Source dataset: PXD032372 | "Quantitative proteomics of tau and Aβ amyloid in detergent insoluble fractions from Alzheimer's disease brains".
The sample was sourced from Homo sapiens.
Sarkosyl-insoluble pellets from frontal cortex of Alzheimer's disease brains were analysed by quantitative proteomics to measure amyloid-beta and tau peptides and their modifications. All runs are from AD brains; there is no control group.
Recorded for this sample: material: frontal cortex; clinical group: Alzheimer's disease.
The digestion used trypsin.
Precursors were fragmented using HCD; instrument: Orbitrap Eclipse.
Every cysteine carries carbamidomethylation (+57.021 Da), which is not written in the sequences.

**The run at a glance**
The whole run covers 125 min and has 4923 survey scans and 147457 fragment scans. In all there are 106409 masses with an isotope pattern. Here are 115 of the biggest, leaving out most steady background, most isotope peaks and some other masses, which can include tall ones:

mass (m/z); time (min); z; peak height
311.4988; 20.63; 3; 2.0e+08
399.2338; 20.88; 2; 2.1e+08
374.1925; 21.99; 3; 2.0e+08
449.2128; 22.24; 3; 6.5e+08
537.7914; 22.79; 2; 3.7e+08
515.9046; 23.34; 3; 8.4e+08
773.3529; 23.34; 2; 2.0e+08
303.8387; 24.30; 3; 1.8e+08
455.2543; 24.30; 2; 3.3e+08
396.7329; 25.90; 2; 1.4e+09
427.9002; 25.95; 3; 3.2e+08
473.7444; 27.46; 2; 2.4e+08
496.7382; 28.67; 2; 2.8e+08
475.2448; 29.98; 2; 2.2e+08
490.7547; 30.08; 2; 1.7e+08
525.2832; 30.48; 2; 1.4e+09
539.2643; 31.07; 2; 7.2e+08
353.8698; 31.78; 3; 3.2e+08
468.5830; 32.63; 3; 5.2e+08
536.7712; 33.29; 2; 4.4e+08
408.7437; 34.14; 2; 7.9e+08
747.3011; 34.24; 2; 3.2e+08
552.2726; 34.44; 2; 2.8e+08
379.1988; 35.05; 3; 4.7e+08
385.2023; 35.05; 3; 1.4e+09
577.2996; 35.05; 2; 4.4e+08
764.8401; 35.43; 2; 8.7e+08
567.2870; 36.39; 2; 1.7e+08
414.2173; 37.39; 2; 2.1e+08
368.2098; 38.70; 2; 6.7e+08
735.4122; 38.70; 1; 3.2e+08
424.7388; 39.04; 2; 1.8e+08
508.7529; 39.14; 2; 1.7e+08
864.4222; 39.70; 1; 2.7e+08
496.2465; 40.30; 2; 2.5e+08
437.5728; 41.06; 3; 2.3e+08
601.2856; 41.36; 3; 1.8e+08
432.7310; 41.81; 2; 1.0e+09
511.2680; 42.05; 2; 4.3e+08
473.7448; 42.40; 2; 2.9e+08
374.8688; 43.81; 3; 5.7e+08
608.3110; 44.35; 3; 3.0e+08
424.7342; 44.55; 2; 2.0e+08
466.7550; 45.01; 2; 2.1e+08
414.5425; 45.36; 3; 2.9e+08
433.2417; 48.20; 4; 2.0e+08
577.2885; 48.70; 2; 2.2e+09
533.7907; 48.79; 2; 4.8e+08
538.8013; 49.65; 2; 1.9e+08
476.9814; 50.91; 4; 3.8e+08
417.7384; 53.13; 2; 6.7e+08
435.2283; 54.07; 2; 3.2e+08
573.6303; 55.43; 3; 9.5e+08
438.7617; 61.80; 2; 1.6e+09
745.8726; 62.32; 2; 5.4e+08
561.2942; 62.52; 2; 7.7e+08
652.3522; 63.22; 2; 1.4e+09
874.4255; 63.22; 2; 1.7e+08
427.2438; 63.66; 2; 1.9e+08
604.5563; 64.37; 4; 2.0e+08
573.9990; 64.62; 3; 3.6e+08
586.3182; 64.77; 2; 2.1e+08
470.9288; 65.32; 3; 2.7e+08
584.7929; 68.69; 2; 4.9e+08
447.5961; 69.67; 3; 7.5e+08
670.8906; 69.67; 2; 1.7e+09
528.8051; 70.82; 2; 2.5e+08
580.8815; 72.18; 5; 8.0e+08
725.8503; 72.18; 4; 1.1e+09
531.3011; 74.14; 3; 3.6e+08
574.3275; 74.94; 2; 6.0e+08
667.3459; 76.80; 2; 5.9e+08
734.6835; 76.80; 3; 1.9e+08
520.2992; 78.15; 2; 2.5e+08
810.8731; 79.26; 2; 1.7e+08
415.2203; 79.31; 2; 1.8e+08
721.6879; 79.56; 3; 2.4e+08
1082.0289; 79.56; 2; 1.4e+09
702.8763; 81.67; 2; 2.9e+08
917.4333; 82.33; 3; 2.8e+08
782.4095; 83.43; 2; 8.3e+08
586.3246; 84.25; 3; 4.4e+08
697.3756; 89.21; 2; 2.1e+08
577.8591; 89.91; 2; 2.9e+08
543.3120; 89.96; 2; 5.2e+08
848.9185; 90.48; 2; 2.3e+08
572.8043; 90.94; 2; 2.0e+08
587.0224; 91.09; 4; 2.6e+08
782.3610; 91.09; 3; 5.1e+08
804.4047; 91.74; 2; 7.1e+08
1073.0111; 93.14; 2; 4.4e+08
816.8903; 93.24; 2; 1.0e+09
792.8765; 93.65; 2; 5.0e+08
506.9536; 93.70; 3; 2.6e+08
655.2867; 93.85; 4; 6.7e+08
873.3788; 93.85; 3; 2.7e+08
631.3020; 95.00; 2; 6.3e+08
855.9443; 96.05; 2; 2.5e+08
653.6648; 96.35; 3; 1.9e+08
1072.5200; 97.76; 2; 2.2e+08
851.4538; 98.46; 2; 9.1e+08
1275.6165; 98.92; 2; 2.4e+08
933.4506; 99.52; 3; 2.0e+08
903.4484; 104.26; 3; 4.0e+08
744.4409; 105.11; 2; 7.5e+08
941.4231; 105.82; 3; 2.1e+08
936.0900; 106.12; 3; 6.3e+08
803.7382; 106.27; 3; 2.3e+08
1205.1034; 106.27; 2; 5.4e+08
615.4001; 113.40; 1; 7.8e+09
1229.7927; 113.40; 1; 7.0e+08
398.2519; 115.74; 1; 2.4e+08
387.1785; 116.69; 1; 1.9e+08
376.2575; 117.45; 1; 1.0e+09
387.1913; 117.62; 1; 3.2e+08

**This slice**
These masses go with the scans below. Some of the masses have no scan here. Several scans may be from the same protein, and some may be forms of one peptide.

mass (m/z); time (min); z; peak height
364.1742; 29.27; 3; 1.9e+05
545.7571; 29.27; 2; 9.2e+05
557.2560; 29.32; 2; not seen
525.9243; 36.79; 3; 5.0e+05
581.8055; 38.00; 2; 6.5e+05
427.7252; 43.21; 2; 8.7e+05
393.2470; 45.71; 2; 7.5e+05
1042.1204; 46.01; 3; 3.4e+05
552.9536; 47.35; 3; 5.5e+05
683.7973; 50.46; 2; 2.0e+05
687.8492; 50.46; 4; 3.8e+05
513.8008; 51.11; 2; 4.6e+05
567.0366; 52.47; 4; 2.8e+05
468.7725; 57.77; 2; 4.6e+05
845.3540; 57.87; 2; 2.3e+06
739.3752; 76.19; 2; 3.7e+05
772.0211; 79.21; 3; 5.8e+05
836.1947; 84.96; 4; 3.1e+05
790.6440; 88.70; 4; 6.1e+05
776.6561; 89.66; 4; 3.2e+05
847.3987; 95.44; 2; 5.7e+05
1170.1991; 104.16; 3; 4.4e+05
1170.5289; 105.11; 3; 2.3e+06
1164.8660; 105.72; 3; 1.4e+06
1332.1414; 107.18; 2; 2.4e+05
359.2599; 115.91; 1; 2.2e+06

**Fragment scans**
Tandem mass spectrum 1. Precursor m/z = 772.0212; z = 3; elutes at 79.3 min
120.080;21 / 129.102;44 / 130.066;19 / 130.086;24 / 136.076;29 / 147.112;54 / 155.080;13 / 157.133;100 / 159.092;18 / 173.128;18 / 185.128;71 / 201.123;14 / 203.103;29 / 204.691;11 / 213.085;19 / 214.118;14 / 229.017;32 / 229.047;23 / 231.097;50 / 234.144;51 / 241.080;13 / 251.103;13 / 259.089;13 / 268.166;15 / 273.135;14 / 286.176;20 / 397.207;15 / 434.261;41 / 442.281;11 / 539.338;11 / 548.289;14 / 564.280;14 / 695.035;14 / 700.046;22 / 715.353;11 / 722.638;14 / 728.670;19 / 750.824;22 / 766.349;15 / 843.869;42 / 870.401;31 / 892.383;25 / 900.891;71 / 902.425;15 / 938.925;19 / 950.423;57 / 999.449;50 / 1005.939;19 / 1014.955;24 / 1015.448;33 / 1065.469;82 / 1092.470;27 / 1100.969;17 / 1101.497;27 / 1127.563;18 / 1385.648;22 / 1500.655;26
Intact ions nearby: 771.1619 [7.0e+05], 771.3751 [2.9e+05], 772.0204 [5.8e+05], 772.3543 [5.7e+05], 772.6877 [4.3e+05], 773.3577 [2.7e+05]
Proposed sequence: LATEVNWDEEKECFESLSK
Estimated confidence: 0.99
Lower-ranked matches: none found
Protein: DNA mismatch repair protein Mlh1 (MLH1, P40692)
Labelled peaks: {"120.080": "imm(F)", "129.102": "y1-H2O", "130.086": "y1-NH3", "147.112": "y1", "157.133": "a2", "159.092": "imm(W)", "173.128": "internal SL-CO", "185.128": "b2", "201.123": "internal SL", "203.103": "internal TE-CO", "213.085": "internal TE-H2O", "214.118": "internal VN", "231.097": "internal TE", "234.144": "y2", "268.166": "b3-H2O", "286.176": "b3", "397.207": "b4-H2O", "434.261": "y4", "564.280": "y9++", "750.824": "y12++", "766.349": "p-NH3+++", "843.869": "y13++", "870.401": "y7", "892.383": "y14-NH3++", "900.891": "y14++", "950.423": "y15++", "999.449": "y8", "1005.939": "y16-H2O++", "1014.955": "y16++", "1065.469": "y17++", "1092.470": "y18-NH3++", "1500.655": "y12"}

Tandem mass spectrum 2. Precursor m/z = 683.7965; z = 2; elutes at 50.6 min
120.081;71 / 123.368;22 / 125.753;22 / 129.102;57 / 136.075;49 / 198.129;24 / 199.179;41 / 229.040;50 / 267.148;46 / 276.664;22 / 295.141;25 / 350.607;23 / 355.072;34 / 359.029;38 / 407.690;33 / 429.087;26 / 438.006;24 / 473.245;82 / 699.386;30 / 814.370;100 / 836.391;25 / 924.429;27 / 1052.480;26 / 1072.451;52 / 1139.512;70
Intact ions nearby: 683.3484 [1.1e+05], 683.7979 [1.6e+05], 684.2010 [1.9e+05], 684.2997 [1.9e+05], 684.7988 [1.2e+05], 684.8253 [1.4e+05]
Proposed sequence: FFEEPEDPSNR
Estimated confidence: 0.90
Lower-ranked matches: none found
Protein: Serine/threonine-protein phosphatase 2A 55 kDa regulatory subunit B beta isoform (PPP2R2B, Q00005)
Labelled peaks: {"120.081": "imm(F)", "267.148": "a2", "295.141": "b2", "407.690": "y7++", "473.245": "y4", "814.370": "y7", "1072.451": "y9"}

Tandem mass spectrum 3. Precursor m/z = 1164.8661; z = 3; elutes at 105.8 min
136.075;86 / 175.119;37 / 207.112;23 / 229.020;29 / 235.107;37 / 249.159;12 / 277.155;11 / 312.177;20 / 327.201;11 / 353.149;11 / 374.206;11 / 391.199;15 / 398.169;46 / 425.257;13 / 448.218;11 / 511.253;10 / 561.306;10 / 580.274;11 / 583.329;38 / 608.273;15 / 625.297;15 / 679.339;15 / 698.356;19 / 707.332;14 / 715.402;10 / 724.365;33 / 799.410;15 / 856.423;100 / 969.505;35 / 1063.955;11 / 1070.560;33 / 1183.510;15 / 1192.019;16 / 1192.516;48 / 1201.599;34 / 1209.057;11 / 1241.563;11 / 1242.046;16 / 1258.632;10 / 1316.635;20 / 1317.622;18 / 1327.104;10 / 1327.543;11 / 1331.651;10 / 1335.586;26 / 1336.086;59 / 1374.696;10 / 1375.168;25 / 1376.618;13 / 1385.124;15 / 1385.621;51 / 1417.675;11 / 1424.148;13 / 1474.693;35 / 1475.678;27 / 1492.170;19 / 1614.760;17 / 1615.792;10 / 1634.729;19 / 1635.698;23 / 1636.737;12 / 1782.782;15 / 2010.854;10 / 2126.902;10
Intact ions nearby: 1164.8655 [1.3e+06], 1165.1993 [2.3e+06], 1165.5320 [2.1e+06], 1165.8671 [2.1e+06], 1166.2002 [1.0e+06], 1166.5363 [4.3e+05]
Proposed sequence: YAYLNVVGMVGSIDNDFCGTDMTIGTDSALHR
Estimated confidence: 0.99
Lower-ranked matches: none found
Protein: ATP-dependent 6-phosphofructokinase, platelet type (PFKP, Q01813)
Labelled peaks: {"136.075": "imm(Y)", "175.119": "y1", "207.112": "a2", "235.107": "b2", "249.159": "internal YL-CO", "277.155": "internal YL", "312.177": "y2", "327.201": "internal LNV", "391.199": "y7-H2O++", "398.169": "b3", "425.257": "y3", "511.253": "b4", "583.329": "y5", "608.273": "b5-NH3", "625.297": "b5", "698.356": "y6", "707.332": "b6-NH3", "724.365": "b6", "799.410": "y7", "856.423": "y8", "969.505": "y9", "1070.560": "y10", "1183.510": "y22-NH3++", "1192.019": "y22++", "1201.599": "y11", "1241.563": "y23++", "1316.635": "y12", "1335.586": "y25++", "1336.086": "y25++ M+1", "1376.618": "y26-NH3++", "1385.124": "y26++", "1417.675": "y13", "1474.693": "y14", "1634.729": "y15", "2010.854": "y18"}

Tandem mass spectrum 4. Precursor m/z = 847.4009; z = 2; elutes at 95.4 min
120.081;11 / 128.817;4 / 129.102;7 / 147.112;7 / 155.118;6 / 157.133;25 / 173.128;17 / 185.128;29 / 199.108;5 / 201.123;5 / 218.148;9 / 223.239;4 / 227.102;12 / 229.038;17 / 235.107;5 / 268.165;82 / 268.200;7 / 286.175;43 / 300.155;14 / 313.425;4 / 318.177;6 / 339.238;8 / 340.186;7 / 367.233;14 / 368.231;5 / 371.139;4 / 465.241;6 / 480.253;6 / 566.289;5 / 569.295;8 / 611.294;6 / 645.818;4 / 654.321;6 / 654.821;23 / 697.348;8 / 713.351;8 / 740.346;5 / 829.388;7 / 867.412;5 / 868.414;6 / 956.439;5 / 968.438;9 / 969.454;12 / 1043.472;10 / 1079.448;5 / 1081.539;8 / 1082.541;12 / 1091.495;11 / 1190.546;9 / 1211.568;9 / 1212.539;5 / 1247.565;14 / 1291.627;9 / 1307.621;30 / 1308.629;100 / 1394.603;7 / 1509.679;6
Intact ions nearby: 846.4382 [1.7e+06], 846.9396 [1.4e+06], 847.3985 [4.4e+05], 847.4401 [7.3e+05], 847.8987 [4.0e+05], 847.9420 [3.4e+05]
Proposed sequence: IADFGFSNEFTFGNK
Estimated confidence: 0.90
Lower-ranked matches: none found
Protein: Serine/threonine-protein kinase MARK2 (MARK2, Q7KZI7)
Labelled peaks: {"120.081": "imm(F)", "129.102": "y1-H2O", "147.112": "y1", "157.133": "a2", "185.128": "b2", "300.155": "b3", "318.177": "y3", "465.241": "y4", "566.289": "y5", "713.351": "y6", "956.439": "y8", "1043.472": "y9", "1190.546": "y10", "1247.565": "y11", "1509.679": "y13"}

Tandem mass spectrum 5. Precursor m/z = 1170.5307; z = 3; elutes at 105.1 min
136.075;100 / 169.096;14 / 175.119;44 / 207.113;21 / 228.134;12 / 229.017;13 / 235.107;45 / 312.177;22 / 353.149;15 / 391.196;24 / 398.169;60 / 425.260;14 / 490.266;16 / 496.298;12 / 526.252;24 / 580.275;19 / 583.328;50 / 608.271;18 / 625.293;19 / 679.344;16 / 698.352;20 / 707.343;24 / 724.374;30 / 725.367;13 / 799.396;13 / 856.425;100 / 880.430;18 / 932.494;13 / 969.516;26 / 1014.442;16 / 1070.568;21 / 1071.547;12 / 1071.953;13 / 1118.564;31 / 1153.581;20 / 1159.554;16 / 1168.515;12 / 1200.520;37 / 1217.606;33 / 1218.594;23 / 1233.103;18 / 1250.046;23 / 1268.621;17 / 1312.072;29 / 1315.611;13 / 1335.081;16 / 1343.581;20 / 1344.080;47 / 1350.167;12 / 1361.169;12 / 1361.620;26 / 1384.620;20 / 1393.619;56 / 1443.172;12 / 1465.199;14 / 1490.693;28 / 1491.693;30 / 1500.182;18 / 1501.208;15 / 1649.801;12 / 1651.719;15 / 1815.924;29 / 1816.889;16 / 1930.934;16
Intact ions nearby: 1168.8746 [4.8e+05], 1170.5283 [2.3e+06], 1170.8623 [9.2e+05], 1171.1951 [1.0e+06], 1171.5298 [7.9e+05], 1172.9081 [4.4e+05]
Relative to scan 3, this peptide measures about 16.99 Da heavier. Shared peaks include that scan's y2, y3, y5, y6, y7, y8, y9 and y10. Shifted by that mass, divided by the ion's charge: scan 3's y22++ to 1200.520, y23++ to 1250.046, y25++ to 1344.080, y26++ to 1393.619.
Proposed sequence: YAYLNVVGMVGSIDN[Deamidated]DFCGTDM[Oxidation]TIGTDSALHR
Estimated confidence: 0.70
Lower-ranked matches: none found
Protein: ATP-dependent 6-phosphofructokinase, platelet type (PFKP, Q01813), if the peptide is right
Labelled peaks: {"136.075": "imm(Y)", "175.119": "y1", "207.113": "a2", "228.134": "internal LN", "235.107": "b2", "312.177": "y2", "391.196": "y7-H2O++", "398.169": "b3", "425.260": "y3", "490.266": "internal YLNV", "496.298": "y4", "583.328": "y5", "608.271": "b5-NH3", "625.293": "b5", "698.352": "y6", "707.343": "b6-NH3", "724.374": "b6", "799.396": "y7", "856.425": "y8", "969.516": "y9", "1014.442": "y18++", "1070.568": "y10", "1071.953": "y19++", "1168.515": "y22-CH4SO++", "1200.520": "y22++", "1217.606": "y11", "1250.046": "y23++", "1268.621": "y12-CH4SO", "1312.072": "y25-CH4SO++", "1315.611": "y12-NH3", "1335.081": "y25-H2O++", "1344.080": "y25++", "1384.620": "y26-H2O++", "1393.619": "y26++", "1490.693": "y14", "1491.693": "y14 M+1", "1500.182": "y28++"}

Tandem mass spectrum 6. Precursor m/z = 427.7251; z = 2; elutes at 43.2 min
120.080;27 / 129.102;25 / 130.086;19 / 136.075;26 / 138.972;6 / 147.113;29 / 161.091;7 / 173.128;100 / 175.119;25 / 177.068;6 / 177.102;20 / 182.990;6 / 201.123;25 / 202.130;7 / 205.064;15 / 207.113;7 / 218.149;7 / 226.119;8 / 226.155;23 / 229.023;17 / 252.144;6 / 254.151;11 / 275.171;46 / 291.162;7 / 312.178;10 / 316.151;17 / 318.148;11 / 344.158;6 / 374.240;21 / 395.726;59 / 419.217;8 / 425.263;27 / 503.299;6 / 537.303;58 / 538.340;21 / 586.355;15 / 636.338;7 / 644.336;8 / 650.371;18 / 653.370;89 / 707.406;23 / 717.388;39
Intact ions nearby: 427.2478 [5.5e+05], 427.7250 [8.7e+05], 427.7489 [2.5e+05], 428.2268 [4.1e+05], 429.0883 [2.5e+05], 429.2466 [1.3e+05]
Proposed sequence: M[Oxidation]GIYVGAK
Estimated confidence: 0.99
Lower-ranked matches: none found
Protein: ATP-dependent 6-phosphofructokinase, platelet type (PFKP, Q01813) (or a close relative)
Labelled peaks: {"129.102": "y1-H2O", "130.086": "y1-NH3", "136.075": "imm(Y)", "147.113": "y1", "177.068": "a2", "201.123": "y2-NH3", "205.064": "b2", "218.149": "y2", "254.151": "b3-CH4SO", "275.171": "y3", "318.148": "b3", "374.240": "y4", "395.726": "p-CH4SO++", "419.217": "p-NH3++", "537.303": "y5", "644.336": "b7-CH4SO", "707.406": "y7"}

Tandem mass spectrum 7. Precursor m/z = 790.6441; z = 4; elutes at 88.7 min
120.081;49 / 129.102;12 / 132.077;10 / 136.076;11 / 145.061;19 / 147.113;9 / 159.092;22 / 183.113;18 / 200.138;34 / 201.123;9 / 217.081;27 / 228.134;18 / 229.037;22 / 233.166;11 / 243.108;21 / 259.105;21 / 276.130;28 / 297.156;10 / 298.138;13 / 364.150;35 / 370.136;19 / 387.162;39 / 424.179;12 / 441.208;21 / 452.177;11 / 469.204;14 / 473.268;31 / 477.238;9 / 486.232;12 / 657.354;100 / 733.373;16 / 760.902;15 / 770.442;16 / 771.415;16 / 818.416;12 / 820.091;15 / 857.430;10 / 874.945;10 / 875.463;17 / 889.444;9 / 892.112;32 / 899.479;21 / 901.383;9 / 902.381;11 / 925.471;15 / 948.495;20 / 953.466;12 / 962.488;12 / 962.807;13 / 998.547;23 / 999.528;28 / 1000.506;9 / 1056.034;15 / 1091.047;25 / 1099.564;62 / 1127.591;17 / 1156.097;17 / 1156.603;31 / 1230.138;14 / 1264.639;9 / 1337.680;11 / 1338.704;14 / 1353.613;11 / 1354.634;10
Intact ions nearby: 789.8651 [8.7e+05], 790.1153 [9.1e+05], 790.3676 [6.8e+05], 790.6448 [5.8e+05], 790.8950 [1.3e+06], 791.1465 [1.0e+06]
Proposed sequence: SGNQVSEFISNTFLDKQHEVEIPSPTQK
Estimated confidence: 0.99
Lower-ranked matches: none found
Protein: 3',5'-cyclic-AMP phosphodiesterase 4D (PDE4D, Q08499)
Labelled peaks: {"120.081": "imm(F)", "129.102": "y1-H2O", "145.061": "b2", "147.113": "y1", "183.113": "internal IS-H2O", "201.123": "internal IS", "217.081": "internal SE", "228.134": "y4-H2O++", "243.108": "internal NQ", "259.105": "b3", "364.150": "internal SEF", "370.136": "b4-NH3", "387.162": "b4", "469.204": "b5-NH3", "473.268": "y4", "486.232": "b5", "657.354": "y6", "733.373": "y19+++", "760.902": "y13++", "770.442": "y7", "818.416": "y14++", "820.091": "y21+++", "874.945": "y15++", "892.112": "y23+++", "899.479": "y8", "948.495": "y16++", "962.488": "b26+++", "998.547": "y9", "1056.034": "y18++", "1091.047": "y19-NH3++", "1099.564": "y19++", "1127.591": "y10", "1156.097": "y20++", "1156.603": "y20++ M+1", "1264.639": "y11", "1337.680": "y23++"}

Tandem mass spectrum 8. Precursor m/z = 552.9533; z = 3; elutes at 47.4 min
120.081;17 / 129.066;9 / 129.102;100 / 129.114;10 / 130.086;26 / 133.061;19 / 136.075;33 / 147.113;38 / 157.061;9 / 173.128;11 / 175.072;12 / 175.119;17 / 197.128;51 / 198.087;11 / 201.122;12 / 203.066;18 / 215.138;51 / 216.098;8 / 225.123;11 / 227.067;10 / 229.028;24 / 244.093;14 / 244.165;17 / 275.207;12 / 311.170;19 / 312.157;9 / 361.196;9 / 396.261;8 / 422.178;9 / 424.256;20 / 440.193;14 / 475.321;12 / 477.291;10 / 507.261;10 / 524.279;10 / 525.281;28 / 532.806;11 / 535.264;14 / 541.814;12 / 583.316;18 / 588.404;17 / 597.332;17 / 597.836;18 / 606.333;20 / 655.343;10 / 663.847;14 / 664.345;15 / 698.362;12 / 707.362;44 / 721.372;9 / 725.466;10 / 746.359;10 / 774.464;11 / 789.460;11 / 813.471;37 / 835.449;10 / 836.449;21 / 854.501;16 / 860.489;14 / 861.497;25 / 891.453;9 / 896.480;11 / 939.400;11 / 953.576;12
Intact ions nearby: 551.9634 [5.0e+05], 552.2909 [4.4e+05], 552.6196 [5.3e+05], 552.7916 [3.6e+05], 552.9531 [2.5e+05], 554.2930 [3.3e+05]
Proposed sequence: no reliable match

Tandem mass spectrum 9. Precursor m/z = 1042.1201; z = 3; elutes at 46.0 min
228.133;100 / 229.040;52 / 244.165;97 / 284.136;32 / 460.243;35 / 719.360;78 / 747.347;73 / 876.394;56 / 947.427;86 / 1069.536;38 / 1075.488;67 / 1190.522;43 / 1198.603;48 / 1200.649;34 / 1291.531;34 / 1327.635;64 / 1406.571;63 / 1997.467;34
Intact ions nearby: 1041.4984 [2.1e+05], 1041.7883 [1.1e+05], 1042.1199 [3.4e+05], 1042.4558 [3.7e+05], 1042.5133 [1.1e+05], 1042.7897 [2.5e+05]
Proposed sequence: VQILERNESEECTEDTDQAEGTESEPK picked at isotope +1
Estimated confidence: 0.90
Lower-ranked matches: none found
Protein: Zinc finger and BTB domain-containing protein 20 (ZBTB20, Q9HC78)
Labelled peaks: {"228.133": "b2", "244.165": "y2", "460.243": "y4", "747.347": "y7", "876.394": "y8", "947.427": "y9", "1075.488": "y10", "1190.522": "y11", "1198.603": "b10", "1327.635": "b11", "1406.571": "y13"}

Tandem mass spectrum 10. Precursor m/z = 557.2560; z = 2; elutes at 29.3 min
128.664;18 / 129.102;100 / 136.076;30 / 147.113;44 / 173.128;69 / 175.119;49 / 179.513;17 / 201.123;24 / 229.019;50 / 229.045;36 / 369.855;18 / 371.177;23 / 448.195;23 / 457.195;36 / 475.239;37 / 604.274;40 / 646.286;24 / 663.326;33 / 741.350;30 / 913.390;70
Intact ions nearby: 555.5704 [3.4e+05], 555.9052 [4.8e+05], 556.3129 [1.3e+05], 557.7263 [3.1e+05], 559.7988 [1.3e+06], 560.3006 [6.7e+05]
Proposed sequence: SLGDHEWNR
Estimated confidence: 0.99
Lower-ranked matches: none found
Protein: Liprin-alpha-2 (PPFIA2, O75334)
Labelled peaks: {"173.128": "a2", "175.119": "y1", "201.123": "b2", "371.177": "y5++", "448.195": "y7-H2O++", "457.195": "y7++", "475.239": "y3", "604.274": "y4", "741.350": "y5", "913.390": "y7"}

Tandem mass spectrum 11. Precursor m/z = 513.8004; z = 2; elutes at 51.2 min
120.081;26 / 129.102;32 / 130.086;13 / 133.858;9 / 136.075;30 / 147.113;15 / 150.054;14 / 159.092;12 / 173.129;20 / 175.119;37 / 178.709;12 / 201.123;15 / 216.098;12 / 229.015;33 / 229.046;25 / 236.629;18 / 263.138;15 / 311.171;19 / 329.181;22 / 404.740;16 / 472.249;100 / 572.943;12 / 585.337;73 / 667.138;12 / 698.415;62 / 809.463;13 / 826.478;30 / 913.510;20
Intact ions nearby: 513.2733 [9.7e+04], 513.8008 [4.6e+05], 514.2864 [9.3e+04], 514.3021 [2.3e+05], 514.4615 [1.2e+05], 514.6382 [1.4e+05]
Proposed sequence: LSQLLPAER
Estimated confidence: 0.99
Lower-ranked matches: none found
Protein: Sorting nexin-15 (SNX15, Q9NRS6)
Labelled peaks: {"173.129": "a2", "175.119": "y1", "201.123": "b2", "216.098": "internal SQ", "236.629": "y4++", "311.171": "b3-H2O", "329.181": "b3", "404.740": "y7-H2O++", "472.249": "y4", "585.337": "y5", "698.415": "y6", "826.478": "y7", "913.510": "y8"}

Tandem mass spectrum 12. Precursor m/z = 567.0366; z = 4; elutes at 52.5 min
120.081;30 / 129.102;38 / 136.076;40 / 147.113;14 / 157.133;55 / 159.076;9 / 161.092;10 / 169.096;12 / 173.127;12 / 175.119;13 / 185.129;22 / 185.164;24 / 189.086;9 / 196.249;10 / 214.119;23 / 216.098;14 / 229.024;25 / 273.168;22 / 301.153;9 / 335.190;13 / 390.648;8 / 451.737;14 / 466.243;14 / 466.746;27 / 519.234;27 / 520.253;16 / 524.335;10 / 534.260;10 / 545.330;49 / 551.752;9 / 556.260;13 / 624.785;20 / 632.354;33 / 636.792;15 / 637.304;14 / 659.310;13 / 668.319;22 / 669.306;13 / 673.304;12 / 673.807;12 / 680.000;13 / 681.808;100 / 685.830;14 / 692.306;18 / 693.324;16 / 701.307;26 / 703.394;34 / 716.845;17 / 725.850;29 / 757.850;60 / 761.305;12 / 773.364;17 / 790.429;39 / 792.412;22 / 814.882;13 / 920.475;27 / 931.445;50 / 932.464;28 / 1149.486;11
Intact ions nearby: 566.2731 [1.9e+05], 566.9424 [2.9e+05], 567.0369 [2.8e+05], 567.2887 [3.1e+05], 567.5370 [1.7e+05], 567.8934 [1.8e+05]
Proposed sequence: VNFQIHHEGGENISASPLTSK
Estimated confidence: 0.90
Lower-ranked matches: none found
Protein: NBAS subunit of NRZ tethering complex (NBAS, A2RRP1)
Labelled peaks: {"120.081": "imm(F)", "129.102": "y1-H2O", "147.113": "y1", "214.119": "b2", "273.168": "y5++", "335.190": "y3", "545.330": "y5", "551.752": "b10-NH3++", "624.785": "b11++", "632.354": "y6", "673.304": "b12-NH3++", "673.807": "b12-NH3++ M+1", "681.808": "b12++", "703.394": "y7", "773.364": "b14-NH3++", "790.429": "y8"}

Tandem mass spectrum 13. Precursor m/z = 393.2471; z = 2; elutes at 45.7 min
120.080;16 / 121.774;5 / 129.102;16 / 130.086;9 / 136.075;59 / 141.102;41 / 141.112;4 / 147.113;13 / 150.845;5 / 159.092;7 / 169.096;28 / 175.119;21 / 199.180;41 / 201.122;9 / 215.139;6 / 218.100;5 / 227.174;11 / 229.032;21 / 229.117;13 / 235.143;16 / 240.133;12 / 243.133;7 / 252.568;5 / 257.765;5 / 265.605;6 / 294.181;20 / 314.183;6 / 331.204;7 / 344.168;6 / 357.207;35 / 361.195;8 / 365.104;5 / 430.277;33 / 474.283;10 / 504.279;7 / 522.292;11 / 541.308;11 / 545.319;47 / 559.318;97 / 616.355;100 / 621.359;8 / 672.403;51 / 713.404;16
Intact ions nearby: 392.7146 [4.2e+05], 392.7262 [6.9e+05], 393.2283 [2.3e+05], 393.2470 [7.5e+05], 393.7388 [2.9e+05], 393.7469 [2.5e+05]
Proposed sequence: ILEVVGR
Estimated confidence: 0.85
Lower-ranked matches: none found
Protein: DNA mismatch repair protein Mlh1 (MLH1, P40692)
Labelled peaks: {"175.119": "y1", "199.180": "a2", "227.174": "b2", "314.183": "y3-NH3", "331.204": "y3", "430.277": "y4", "541.308": "y5-H2O", "559.318": "y5", "672.403": "y6"}

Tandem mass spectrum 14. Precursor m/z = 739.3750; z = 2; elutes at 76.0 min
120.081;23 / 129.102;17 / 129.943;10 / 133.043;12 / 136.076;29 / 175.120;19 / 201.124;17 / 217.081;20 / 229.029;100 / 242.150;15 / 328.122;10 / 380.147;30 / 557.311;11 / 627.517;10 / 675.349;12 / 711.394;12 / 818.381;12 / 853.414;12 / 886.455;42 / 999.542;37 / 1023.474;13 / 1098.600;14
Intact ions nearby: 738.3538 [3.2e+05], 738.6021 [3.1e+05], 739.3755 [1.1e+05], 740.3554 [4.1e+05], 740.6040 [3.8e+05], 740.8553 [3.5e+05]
Proposed sequence: SEYVITNNPWVR
Estimated confidence: 0.99
Lower-ranked matches: none found
Protein: NBAS subunit of NRZ tethering complex (NBAS, A2RRP1)
Labelled peaks: {"136.076": "imm(Y)", "175.120": "y1", "217.081": "b2", "380.147": "b3", "557.311": "y4", "886.455": "y7", "999.542": "y8", "1098.600": "y9"}

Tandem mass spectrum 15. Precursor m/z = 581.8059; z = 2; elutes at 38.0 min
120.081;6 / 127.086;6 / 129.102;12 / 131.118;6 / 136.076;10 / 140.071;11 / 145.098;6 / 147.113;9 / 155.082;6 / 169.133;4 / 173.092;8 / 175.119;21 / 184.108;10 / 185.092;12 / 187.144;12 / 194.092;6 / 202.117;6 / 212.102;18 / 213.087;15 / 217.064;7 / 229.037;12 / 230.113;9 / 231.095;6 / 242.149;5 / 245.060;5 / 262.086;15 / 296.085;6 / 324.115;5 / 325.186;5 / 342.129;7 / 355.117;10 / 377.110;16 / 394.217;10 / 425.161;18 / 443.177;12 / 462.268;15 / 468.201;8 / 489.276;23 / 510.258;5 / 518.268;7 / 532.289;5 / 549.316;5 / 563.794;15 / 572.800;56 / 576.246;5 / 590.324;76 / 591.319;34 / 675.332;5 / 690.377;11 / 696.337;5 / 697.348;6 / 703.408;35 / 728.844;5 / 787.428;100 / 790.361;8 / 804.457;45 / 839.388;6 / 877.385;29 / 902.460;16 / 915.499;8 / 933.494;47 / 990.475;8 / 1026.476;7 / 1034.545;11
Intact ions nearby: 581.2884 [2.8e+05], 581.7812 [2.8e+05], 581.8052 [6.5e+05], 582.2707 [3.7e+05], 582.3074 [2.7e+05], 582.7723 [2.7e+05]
Proposed sequence: QTETLTSNLR
Estimated confidence: 0.99
Lower-ranked matches: none found
Protein: Zinc finger and BTB domain-containing protein 20 (ZBTB20, Q9HC78)
Labelled peaks: {"175.119": "y1", "202.117": "a2", "212.102": "b2-H2O", "213.087": "b2-NH3", "230.113": "b2", "231.095": "internal TE", "342.129": "b3-NH3", "394.217": "y7-NH3++", "443.177": "b4-NH3", "489.276": "y4", "572.800": "p-H2O++", "590.324": "y5", "703.408": "y6", "787.428": "y7-NH3", "804.457": "y7", "933.494": "y8", "1034.545": "y9"}
Probable second peptide in the scan: M[Oxidation]NDPVESSLR/2 at m/z 582.27, with b2 262.086, b3 377.110, y4 462.268, y6 690.377, y8 902.460

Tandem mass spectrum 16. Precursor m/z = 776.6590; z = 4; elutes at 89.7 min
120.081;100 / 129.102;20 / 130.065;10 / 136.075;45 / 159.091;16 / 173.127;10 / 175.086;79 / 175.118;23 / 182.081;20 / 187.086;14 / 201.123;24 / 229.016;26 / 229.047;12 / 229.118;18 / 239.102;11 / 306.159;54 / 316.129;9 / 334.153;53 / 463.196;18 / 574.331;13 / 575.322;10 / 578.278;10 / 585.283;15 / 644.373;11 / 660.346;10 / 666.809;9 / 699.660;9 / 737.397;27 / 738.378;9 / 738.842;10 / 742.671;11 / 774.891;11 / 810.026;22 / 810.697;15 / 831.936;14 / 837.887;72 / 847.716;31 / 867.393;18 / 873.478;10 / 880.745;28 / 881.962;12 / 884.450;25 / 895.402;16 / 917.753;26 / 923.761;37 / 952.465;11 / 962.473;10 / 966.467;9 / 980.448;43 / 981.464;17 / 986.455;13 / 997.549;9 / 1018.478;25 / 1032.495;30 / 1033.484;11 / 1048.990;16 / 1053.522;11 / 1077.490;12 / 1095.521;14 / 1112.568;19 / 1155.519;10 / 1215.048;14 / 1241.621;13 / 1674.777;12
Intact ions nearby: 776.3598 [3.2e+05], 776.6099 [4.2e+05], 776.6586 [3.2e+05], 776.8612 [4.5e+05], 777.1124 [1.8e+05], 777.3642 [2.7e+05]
Proposed sequence: LKAPPKPCAGNQGTQITVEDLFYNIATR picked at isotope +1
Estimated confidence: 0.90
Lower-ranked matches: none found
Protein: DNA mismatch repair protein Mlh1 (MLH1, P40692)
Labelled peaks: {"120.081": "imm(F)", "136.075": "imm(Y)", "175.118": "y1", "574.331": "y5", "660.346": "b13++", "737.397": "y6", "774.891": "b15++", "881.962": "b17++", "884.450": "y7", "997.549": "y8", "1053.522": "b20++", "1112.568": "y9", "1241.621": "y10"}

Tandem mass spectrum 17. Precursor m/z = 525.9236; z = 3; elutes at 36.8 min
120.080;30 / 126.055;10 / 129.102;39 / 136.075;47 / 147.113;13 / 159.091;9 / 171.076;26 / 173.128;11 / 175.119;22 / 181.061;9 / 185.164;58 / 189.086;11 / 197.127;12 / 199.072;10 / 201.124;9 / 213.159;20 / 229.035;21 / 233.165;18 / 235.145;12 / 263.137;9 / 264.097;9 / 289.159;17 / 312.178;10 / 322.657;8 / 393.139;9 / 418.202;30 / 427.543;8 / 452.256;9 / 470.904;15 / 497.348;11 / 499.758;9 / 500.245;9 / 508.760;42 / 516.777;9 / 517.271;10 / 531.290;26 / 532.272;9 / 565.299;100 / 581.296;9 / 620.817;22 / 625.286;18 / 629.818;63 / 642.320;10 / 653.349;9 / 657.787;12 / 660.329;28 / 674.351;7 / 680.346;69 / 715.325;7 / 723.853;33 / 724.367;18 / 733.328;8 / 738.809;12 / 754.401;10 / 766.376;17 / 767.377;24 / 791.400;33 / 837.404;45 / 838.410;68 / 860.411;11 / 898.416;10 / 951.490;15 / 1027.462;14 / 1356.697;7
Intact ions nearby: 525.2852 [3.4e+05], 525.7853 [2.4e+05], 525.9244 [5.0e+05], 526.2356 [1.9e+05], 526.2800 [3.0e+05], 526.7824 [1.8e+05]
Proposed sequence: ESTELRAEEIENR
Estimated confidence: 0.99
Lower-ranked matches: none found
Protein: Liprin-alpha-2 (PPFIA2, O75334)
Labelled peaks: {"175.119": "y1", "189.086": "a2", "199.072": "b2-H2O", "289.159": "y2", "418.202": "y3", "499.758": "y8-H2O++", "500.245": "y8-NH3++", "508.760": "y8++", "531.290": "y4", "565.299": "y9++", "620.817": "y10-H2O++", "629.818": "y10++", "642.320": "y5-H2O", "660.329": "y5", "680.346": "y11++", "723.853": "y12++", "860.411": "y7", "898.416": "b8-H2O", "1027.462": "b9-H2O"}

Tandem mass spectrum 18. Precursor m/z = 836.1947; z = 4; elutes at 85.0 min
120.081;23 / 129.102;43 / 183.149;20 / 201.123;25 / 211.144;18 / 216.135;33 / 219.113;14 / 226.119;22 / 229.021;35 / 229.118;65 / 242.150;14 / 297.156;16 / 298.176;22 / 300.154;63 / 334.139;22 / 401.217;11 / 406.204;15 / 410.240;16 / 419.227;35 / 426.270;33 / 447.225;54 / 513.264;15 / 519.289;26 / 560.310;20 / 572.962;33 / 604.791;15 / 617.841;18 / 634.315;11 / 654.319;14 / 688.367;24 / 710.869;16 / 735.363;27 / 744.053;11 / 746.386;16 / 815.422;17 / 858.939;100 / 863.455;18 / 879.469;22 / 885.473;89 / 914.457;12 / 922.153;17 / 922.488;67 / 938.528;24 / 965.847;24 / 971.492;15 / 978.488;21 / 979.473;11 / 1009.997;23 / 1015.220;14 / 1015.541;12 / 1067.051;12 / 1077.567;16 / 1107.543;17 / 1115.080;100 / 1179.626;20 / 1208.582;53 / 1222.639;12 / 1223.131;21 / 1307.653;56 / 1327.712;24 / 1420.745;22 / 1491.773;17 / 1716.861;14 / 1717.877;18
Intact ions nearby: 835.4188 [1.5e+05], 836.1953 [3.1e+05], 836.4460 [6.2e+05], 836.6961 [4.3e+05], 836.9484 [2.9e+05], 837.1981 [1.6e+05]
Proposed sequence: LDAFLQPLSKPLSSQPQAIVTEDKTDISSGR
Estimated confidence: 0.99
Lower-ranked matches: none found
Protein: DNA mismatch repair protein Mlh1 (MLH1, P40692)
Labelled peaks: {"120.081": "imm(F)", "183.149": "internal PL-CO", "201.123": "a2", "211.144": "internal PL", "216.135": "internal SK", "219.113": "internal AF", "226.119": "internal QP", "229.118": "b2", "242.150": "internal LQ", "297.156": "internal PQA", "298.176": "internal PLS", "300.154": "b3", "334.139": "internal DAF", "406.204": "y4", "410.240": "internal PQAI", "419.227": "a4", "426.270": "internal PLSK", "447.225": "b4", "513.264": "internal PLSSQ", "519.289": "y5", "560.310": "b5", "572.962": "y16+++", "604.791": "y11++", "634.315": "y6", "654.319": "y12++", "688.367": "b6", "710.869": "y13++", "735.363": "y7", "746.386": "y14++", "815.422": "y23+++", "858.939": "y16++", "863.455": "y8", "885.473": "y25+++", "914.457": "y17-NH3++", "965.847": "y27+++", "978.488": "y9", "1009.997": "y19++", "1107.543": "y10", "1115.080": "y21++", "1208.582": "y11", "1222.639": "y23++", "1223.131": "y23++ M+1", "1307.653": "y12", "1327.712": "y25++", "1420.745": "y13", "1491.773": "y14", "1716.861": "y16", "1717.877": "y16 M+1"}

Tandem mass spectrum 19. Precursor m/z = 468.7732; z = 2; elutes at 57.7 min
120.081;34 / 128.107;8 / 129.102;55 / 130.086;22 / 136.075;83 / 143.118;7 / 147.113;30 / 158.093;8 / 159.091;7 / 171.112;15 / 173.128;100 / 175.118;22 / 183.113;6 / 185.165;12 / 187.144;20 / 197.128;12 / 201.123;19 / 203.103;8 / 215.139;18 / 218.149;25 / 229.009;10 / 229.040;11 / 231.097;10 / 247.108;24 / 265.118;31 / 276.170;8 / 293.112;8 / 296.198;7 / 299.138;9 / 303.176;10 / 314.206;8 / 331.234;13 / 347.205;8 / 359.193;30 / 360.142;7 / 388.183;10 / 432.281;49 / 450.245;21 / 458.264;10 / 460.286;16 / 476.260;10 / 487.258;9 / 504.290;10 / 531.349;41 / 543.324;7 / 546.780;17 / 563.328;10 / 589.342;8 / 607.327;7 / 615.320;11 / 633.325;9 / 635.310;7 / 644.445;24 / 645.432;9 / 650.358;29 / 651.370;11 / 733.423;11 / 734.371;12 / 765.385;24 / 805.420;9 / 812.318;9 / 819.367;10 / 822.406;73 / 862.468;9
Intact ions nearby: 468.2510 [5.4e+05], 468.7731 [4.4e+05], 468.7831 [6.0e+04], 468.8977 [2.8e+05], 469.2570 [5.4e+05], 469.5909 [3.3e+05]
Proposed sequence: EYLVTLAK
Estimated confidence: 0.99
Lower-ranked matches: none found
Protein: NBAS subunit of NRZ tethering complex (NBAS, A2RRP1)
Labelled peaks: {"129.102": "y1-H2O", "130.086": "y1-NH3", "136.075": "imm(Y)", "147.113": "y1", "201.123": "y2-NH3", "218.149": "y2", "265.118": "a2", "293.112": "b2", "314.206": "y3-NH3", "331.234": "y3", "388.183": "b3-H2O", "432.281": "y4", "487.258": "b4-H2O", "531.349": "y5"}
Probable second peptide in the scan: IGDSLFGAR/2 at m/z 468.25, with b2 171.112, y1 175.118, y3 303.176, y4 450.245, y5 563.328, b6 633.325, y6 650.358, y7 765.385, y8 822.406

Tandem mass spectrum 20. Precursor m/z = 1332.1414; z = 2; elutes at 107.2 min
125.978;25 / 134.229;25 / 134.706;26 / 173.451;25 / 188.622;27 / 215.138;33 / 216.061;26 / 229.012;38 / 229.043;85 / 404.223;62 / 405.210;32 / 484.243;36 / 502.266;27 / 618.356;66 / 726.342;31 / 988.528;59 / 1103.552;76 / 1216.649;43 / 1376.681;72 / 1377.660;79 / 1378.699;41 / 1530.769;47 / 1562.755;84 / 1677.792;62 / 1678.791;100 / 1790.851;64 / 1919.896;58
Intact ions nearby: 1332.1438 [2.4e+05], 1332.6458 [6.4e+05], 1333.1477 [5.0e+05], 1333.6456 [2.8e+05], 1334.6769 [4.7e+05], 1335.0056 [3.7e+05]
Proposed sequence: LASETLEELDWCLDQLETLQTR
Estimated confidence: 0.90
Lower-ranked matches: none found
Protein: 3',5'-cyclic-AMP phosphodiesterase 4D (PDE4D, Q08499)
Labelled peaks: {"215.138": "internal TL", "404.223": "y3", "484.243": "b5-H2O", "618.356": "y5", "988.528": "y8", "1103.552": "y9", "1216.649": "y10", "1376.681": "y11", "1562.755": "y12", "1677.792": "y13", "1678.791": "y13 M+1", "1790.851": "y14", "1919.896": "y15"}

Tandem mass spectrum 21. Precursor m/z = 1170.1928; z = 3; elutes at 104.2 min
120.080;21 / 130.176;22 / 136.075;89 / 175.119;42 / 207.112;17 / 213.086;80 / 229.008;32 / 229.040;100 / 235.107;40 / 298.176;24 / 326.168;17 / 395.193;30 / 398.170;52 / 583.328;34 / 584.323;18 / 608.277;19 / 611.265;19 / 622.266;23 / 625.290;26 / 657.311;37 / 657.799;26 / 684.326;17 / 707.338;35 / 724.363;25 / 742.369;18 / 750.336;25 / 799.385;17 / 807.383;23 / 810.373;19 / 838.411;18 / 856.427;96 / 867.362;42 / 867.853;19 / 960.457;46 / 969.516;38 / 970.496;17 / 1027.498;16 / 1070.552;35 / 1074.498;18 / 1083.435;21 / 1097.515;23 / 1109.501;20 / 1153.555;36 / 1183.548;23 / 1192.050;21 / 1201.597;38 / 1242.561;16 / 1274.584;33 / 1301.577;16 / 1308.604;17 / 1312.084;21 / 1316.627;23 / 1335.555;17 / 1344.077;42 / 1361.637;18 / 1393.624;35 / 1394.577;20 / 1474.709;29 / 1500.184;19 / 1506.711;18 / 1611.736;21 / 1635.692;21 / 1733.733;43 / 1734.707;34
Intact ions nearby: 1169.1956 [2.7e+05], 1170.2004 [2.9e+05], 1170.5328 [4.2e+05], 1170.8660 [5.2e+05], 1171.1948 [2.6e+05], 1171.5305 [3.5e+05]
Compared with scan 3, this peptide measures about 15.98 Da heavier. Shared peaks include that scan's y1, y5, y8, y9, y10, y11, y12 and y14.
Proposed sequence: YAYLNVVGM[Oxidation]VGSIDNDFCGTDMTIGTDSALHR
Estimated confidence: 0.90
Lower-ranked matches: none found
Protein: ATP-dependent 6-phosphofructokinase, platelet type (PFKP, Q01813)
Labelled peaks: {"120.080": "imm(F)", "136.075": "imm(Y)", "175.119": "y1", "207.112": "a2", "235.107": "b2", "398.170": "b3", "583.328": "y5", "608.277": "b5-NH3", "625.290": "b5", "707.338": "b6-NH3", "724.363": "b6", "838.411": "y8-H2O", "856.427": "y8", "969.516": "y9", "1027.498": "b9", "1070.552": "y10", "1201.597": "y11", "1316.627": "y12", "1474.709": "y14"}

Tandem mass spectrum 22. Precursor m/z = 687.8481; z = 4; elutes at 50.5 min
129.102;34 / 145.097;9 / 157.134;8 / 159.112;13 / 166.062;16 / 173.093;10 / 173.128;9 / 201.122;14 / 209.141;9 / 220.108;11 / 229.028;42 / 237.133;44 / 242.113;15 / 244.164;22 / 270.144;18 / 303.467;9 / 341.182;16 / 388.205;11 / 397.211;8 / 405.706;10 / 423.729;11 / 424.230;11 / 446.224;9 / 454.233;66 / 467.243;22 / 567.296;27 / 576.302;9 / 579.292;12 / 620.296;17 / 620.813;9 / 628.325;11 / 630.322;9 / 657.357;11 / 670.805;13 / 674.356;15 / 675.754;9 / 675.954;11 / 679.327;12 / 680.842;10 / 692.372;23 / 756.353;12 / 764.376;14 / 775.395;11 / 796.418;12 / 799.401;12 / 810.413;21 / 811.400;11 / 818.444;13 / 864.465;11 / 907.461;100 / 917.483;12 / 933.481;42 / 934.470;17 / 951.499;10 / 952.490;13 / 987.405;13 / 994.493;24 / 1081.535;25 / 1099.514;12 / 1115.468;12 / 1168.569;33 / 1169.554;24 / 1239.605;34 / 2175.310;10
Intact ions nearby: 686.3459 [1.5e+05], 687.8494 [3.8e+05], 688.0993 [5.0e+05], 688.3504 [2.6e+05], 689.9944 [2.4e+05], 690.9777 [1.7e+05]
Proposed sequence: VHPGTSITASVTASSLASSSPPSGHSTPK
Estimated confidence: 0.99
Lower-ranked matches: none found
Protein: Liprin-alpha-2 (PPFIA2, O75334)
Labelled peaks: {"129.102": "y1-H2O", "145.097": "internal TA-CO", "173.093": "internal TA", "173.128": "internal SI-CO", "201.122": "internal SI", "209.141": "a2", "237.133": "b2", "242.113": "internal PSG", "244.164": "y2", "388.205": "b8-H2O++", "397.211": "b8++", "405.706": "y8++", "423.729": "b9-H2O++", "424.230": "b9-H2O++ M+1", "454.233": "y9++", "467.243": "b10-H2O++", "567.296": "b12-H2O++", "576.302": "b12++", "579.292": "b6", "620.296": "y13++", "674.356": "b7-H2O", "692.372": "b7", "775.395": "b8-H2O", "799.401": "y17++", "810.413": "y8", "864.465": "b9", "907.461": "y9", "933.481": "b10-H2O", "934.470": "y20-NH3++", "951.499": "b10", "994.493": "y10", "1081.535": "y11", "1168.569": "y12", "1239.605": "y13"}

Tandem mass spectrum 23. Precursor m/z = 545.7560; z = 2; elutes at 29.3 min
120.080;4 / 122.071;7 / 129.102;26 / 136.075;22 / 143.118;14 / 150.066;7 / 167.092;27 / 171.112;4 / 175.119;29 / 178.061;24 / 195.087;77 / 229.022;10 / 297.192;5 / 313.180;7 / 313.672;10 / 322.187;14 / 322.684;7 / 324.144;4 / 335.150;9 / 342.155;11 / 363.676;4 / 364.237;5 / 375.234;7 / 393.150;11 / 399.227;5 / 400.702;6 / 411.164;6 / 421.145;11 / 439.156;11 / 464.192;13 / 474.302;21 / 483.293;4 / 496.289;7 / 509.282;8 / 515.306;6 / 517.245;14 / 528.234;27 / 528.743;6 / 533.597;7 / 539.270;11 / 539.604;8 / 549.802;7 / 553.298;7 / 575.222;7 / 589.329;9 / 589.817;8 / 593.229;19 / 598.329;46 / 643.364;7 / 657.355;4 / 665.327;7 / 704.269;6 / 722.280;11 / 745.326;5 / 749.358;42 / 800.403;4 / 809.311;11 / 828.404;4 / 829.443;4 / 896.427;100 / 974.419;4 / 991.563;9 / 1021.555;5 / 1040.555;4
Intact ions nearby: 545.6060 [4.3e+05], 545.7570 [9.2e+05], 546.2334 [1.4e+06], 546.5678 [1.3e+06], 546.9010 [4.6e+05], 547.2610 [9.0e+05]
Proposed sequence: GHFCDVTVR
Estimated confidence: 0.99
Lower-ranked matches: none found
Protein: Zinc finger and BTB domain-containing protein 20 (ZBTB20, Q9HC78) (or a close relative)
Labelled peaks: {"120.080": "imm(F)", "167.092": "a2", "175.119": "y1", "195.087": "b2", "324.144": "b3-H2O", "342.155": "b3", "375.234": "y3", "474.302": "y4", "517.245": "y8++", "589.329": "y5", "749.358": "y6", "896.427": "y7"}
Probable second peptide in the scan: IIHEDGYSEEECR/3 at m/z 546.23, with y2 335.150, y3 464.192, y4 593.229, b6 665.327, y5 722.280, y6 809.311

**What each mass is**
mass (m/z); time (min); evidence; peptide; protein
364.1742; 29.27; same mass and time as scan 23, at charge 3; GHFCDVTVR; ZBTB20 (or a close relative)
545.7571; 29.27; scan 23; GHFCDVTVR; ZBTB20 (or a close relative)
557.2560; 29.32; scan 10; SLGDHEWNR; PPFIA2
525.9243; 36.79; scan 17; ESTELRAEEIENR; PPFIA2
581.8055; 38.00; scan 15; QTETLTSNLR; ZBTB20
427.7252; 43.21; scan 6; M[Oxidation]GIYVGAK; PFKP (or a close relative)
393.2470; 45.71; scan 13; ILEVVGR; MLH1
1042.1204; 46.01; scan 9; VQILERNESEECTEDTDQAEGTESEPK picked at isotope +1; ZBTB20
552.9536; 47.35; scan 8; unassigned; -
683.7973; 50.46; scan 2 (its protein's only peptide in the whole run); FFEEPEDPSNR; PPP2R2B (rests on one peptide)
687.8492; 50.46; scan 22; VHPGTSITASVTASSLASSSPPSGHSTPK; PPFIA2
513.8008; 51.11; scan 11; LSQLLPAER; SNX15
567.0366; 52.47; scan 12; VNFQIHHEGGENISASPLTSK; NBAS
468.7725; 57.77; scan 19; EYLVTLAK; NBAS
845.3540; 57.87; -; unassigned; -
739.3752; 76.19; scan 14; SEYVITNNPWVR; NBAS
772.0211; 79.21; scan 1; LATEVNWDEEKECFESLSK; MLH1
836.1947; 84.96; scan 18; LDAFLQPLSKPLSSQPQAIVTEDKTDISSGR; MLH1
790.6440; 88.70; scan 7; SGNQVSEFISNTFLDKQHEVEIPSPTQK; PDE4D
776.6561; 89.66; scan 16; LKAPPKPCAGNQGTQITVEDLFYNIATR picked at isotope +1; MLH1
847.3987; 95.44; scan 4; IADFGFSNEFTFGNK; MARK2
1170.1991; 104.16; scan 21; YAYLNVVGM[Oxidation]VGSIDNDFCGTDMTIGTDSALHR; PFKP
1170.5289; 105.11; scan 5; YAYLNVVGMVGSIDN[Deamidated]DFCGTDM[Oxidation]TIGTDSALHR (uncertain); PFKP, if the peptide is right
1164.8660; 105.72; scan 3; YAYLNVVGMVGSIDNDFCGTDMTIGTDSALHR; PFKP
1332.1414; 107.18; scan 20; LASETLEELDWCLDQLETLQTR; PDE4D
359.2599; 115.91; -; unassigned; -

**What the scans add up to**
- Scans 1, 13, 16 and 18: 4 peptides of DNA mismatch repair protein Mlh1 (MLH1, P40692). These scans cover residues 135-162, 176-182, 393-423 and 660-678 of its 756 residues.
- Scans 3, 6 and 21: 2 peptides of ATP-dependent 6-phosphofructokinase, platelet type (PFKP, Q01813). These scans cover residues 49-56 and 162-193 of its 784 residues. 1 of the peptides could also come from a close relative. Scan 5 may belong here too.
- Scans 7 and 20: 2 peptides of 3',5'-cyclic-AMP phosphodiesterase 4D (PDE4D, Q08499). These scans cover residues 276-297 and 325-352 of its 809 residues.
- Scans 9, 15 and 23: 3 peptides of Zinc finger and BTB domain-containing protein 20 (ZBTB20, Q9HC78). These scans cover residues 101-109, 345-371 and 479-488 of its 741 residues. 1 of the peptides could also come from a close relative.
- Scans 10, 17 and 22: 3 peptides of Liprin-alpha-2 (PPFIA2, O75334). These scans cover residues 594-602, 672-684 and 698-726 of its 1257 residues.
- Scans 12, 14 and 19: 3 peptides of NBAS subunit of NRZ tethering complex (NBAS, A2RRP1). These scans cover residues 956-963, 1369-1389 and 2188-2199 of its 2371 residues.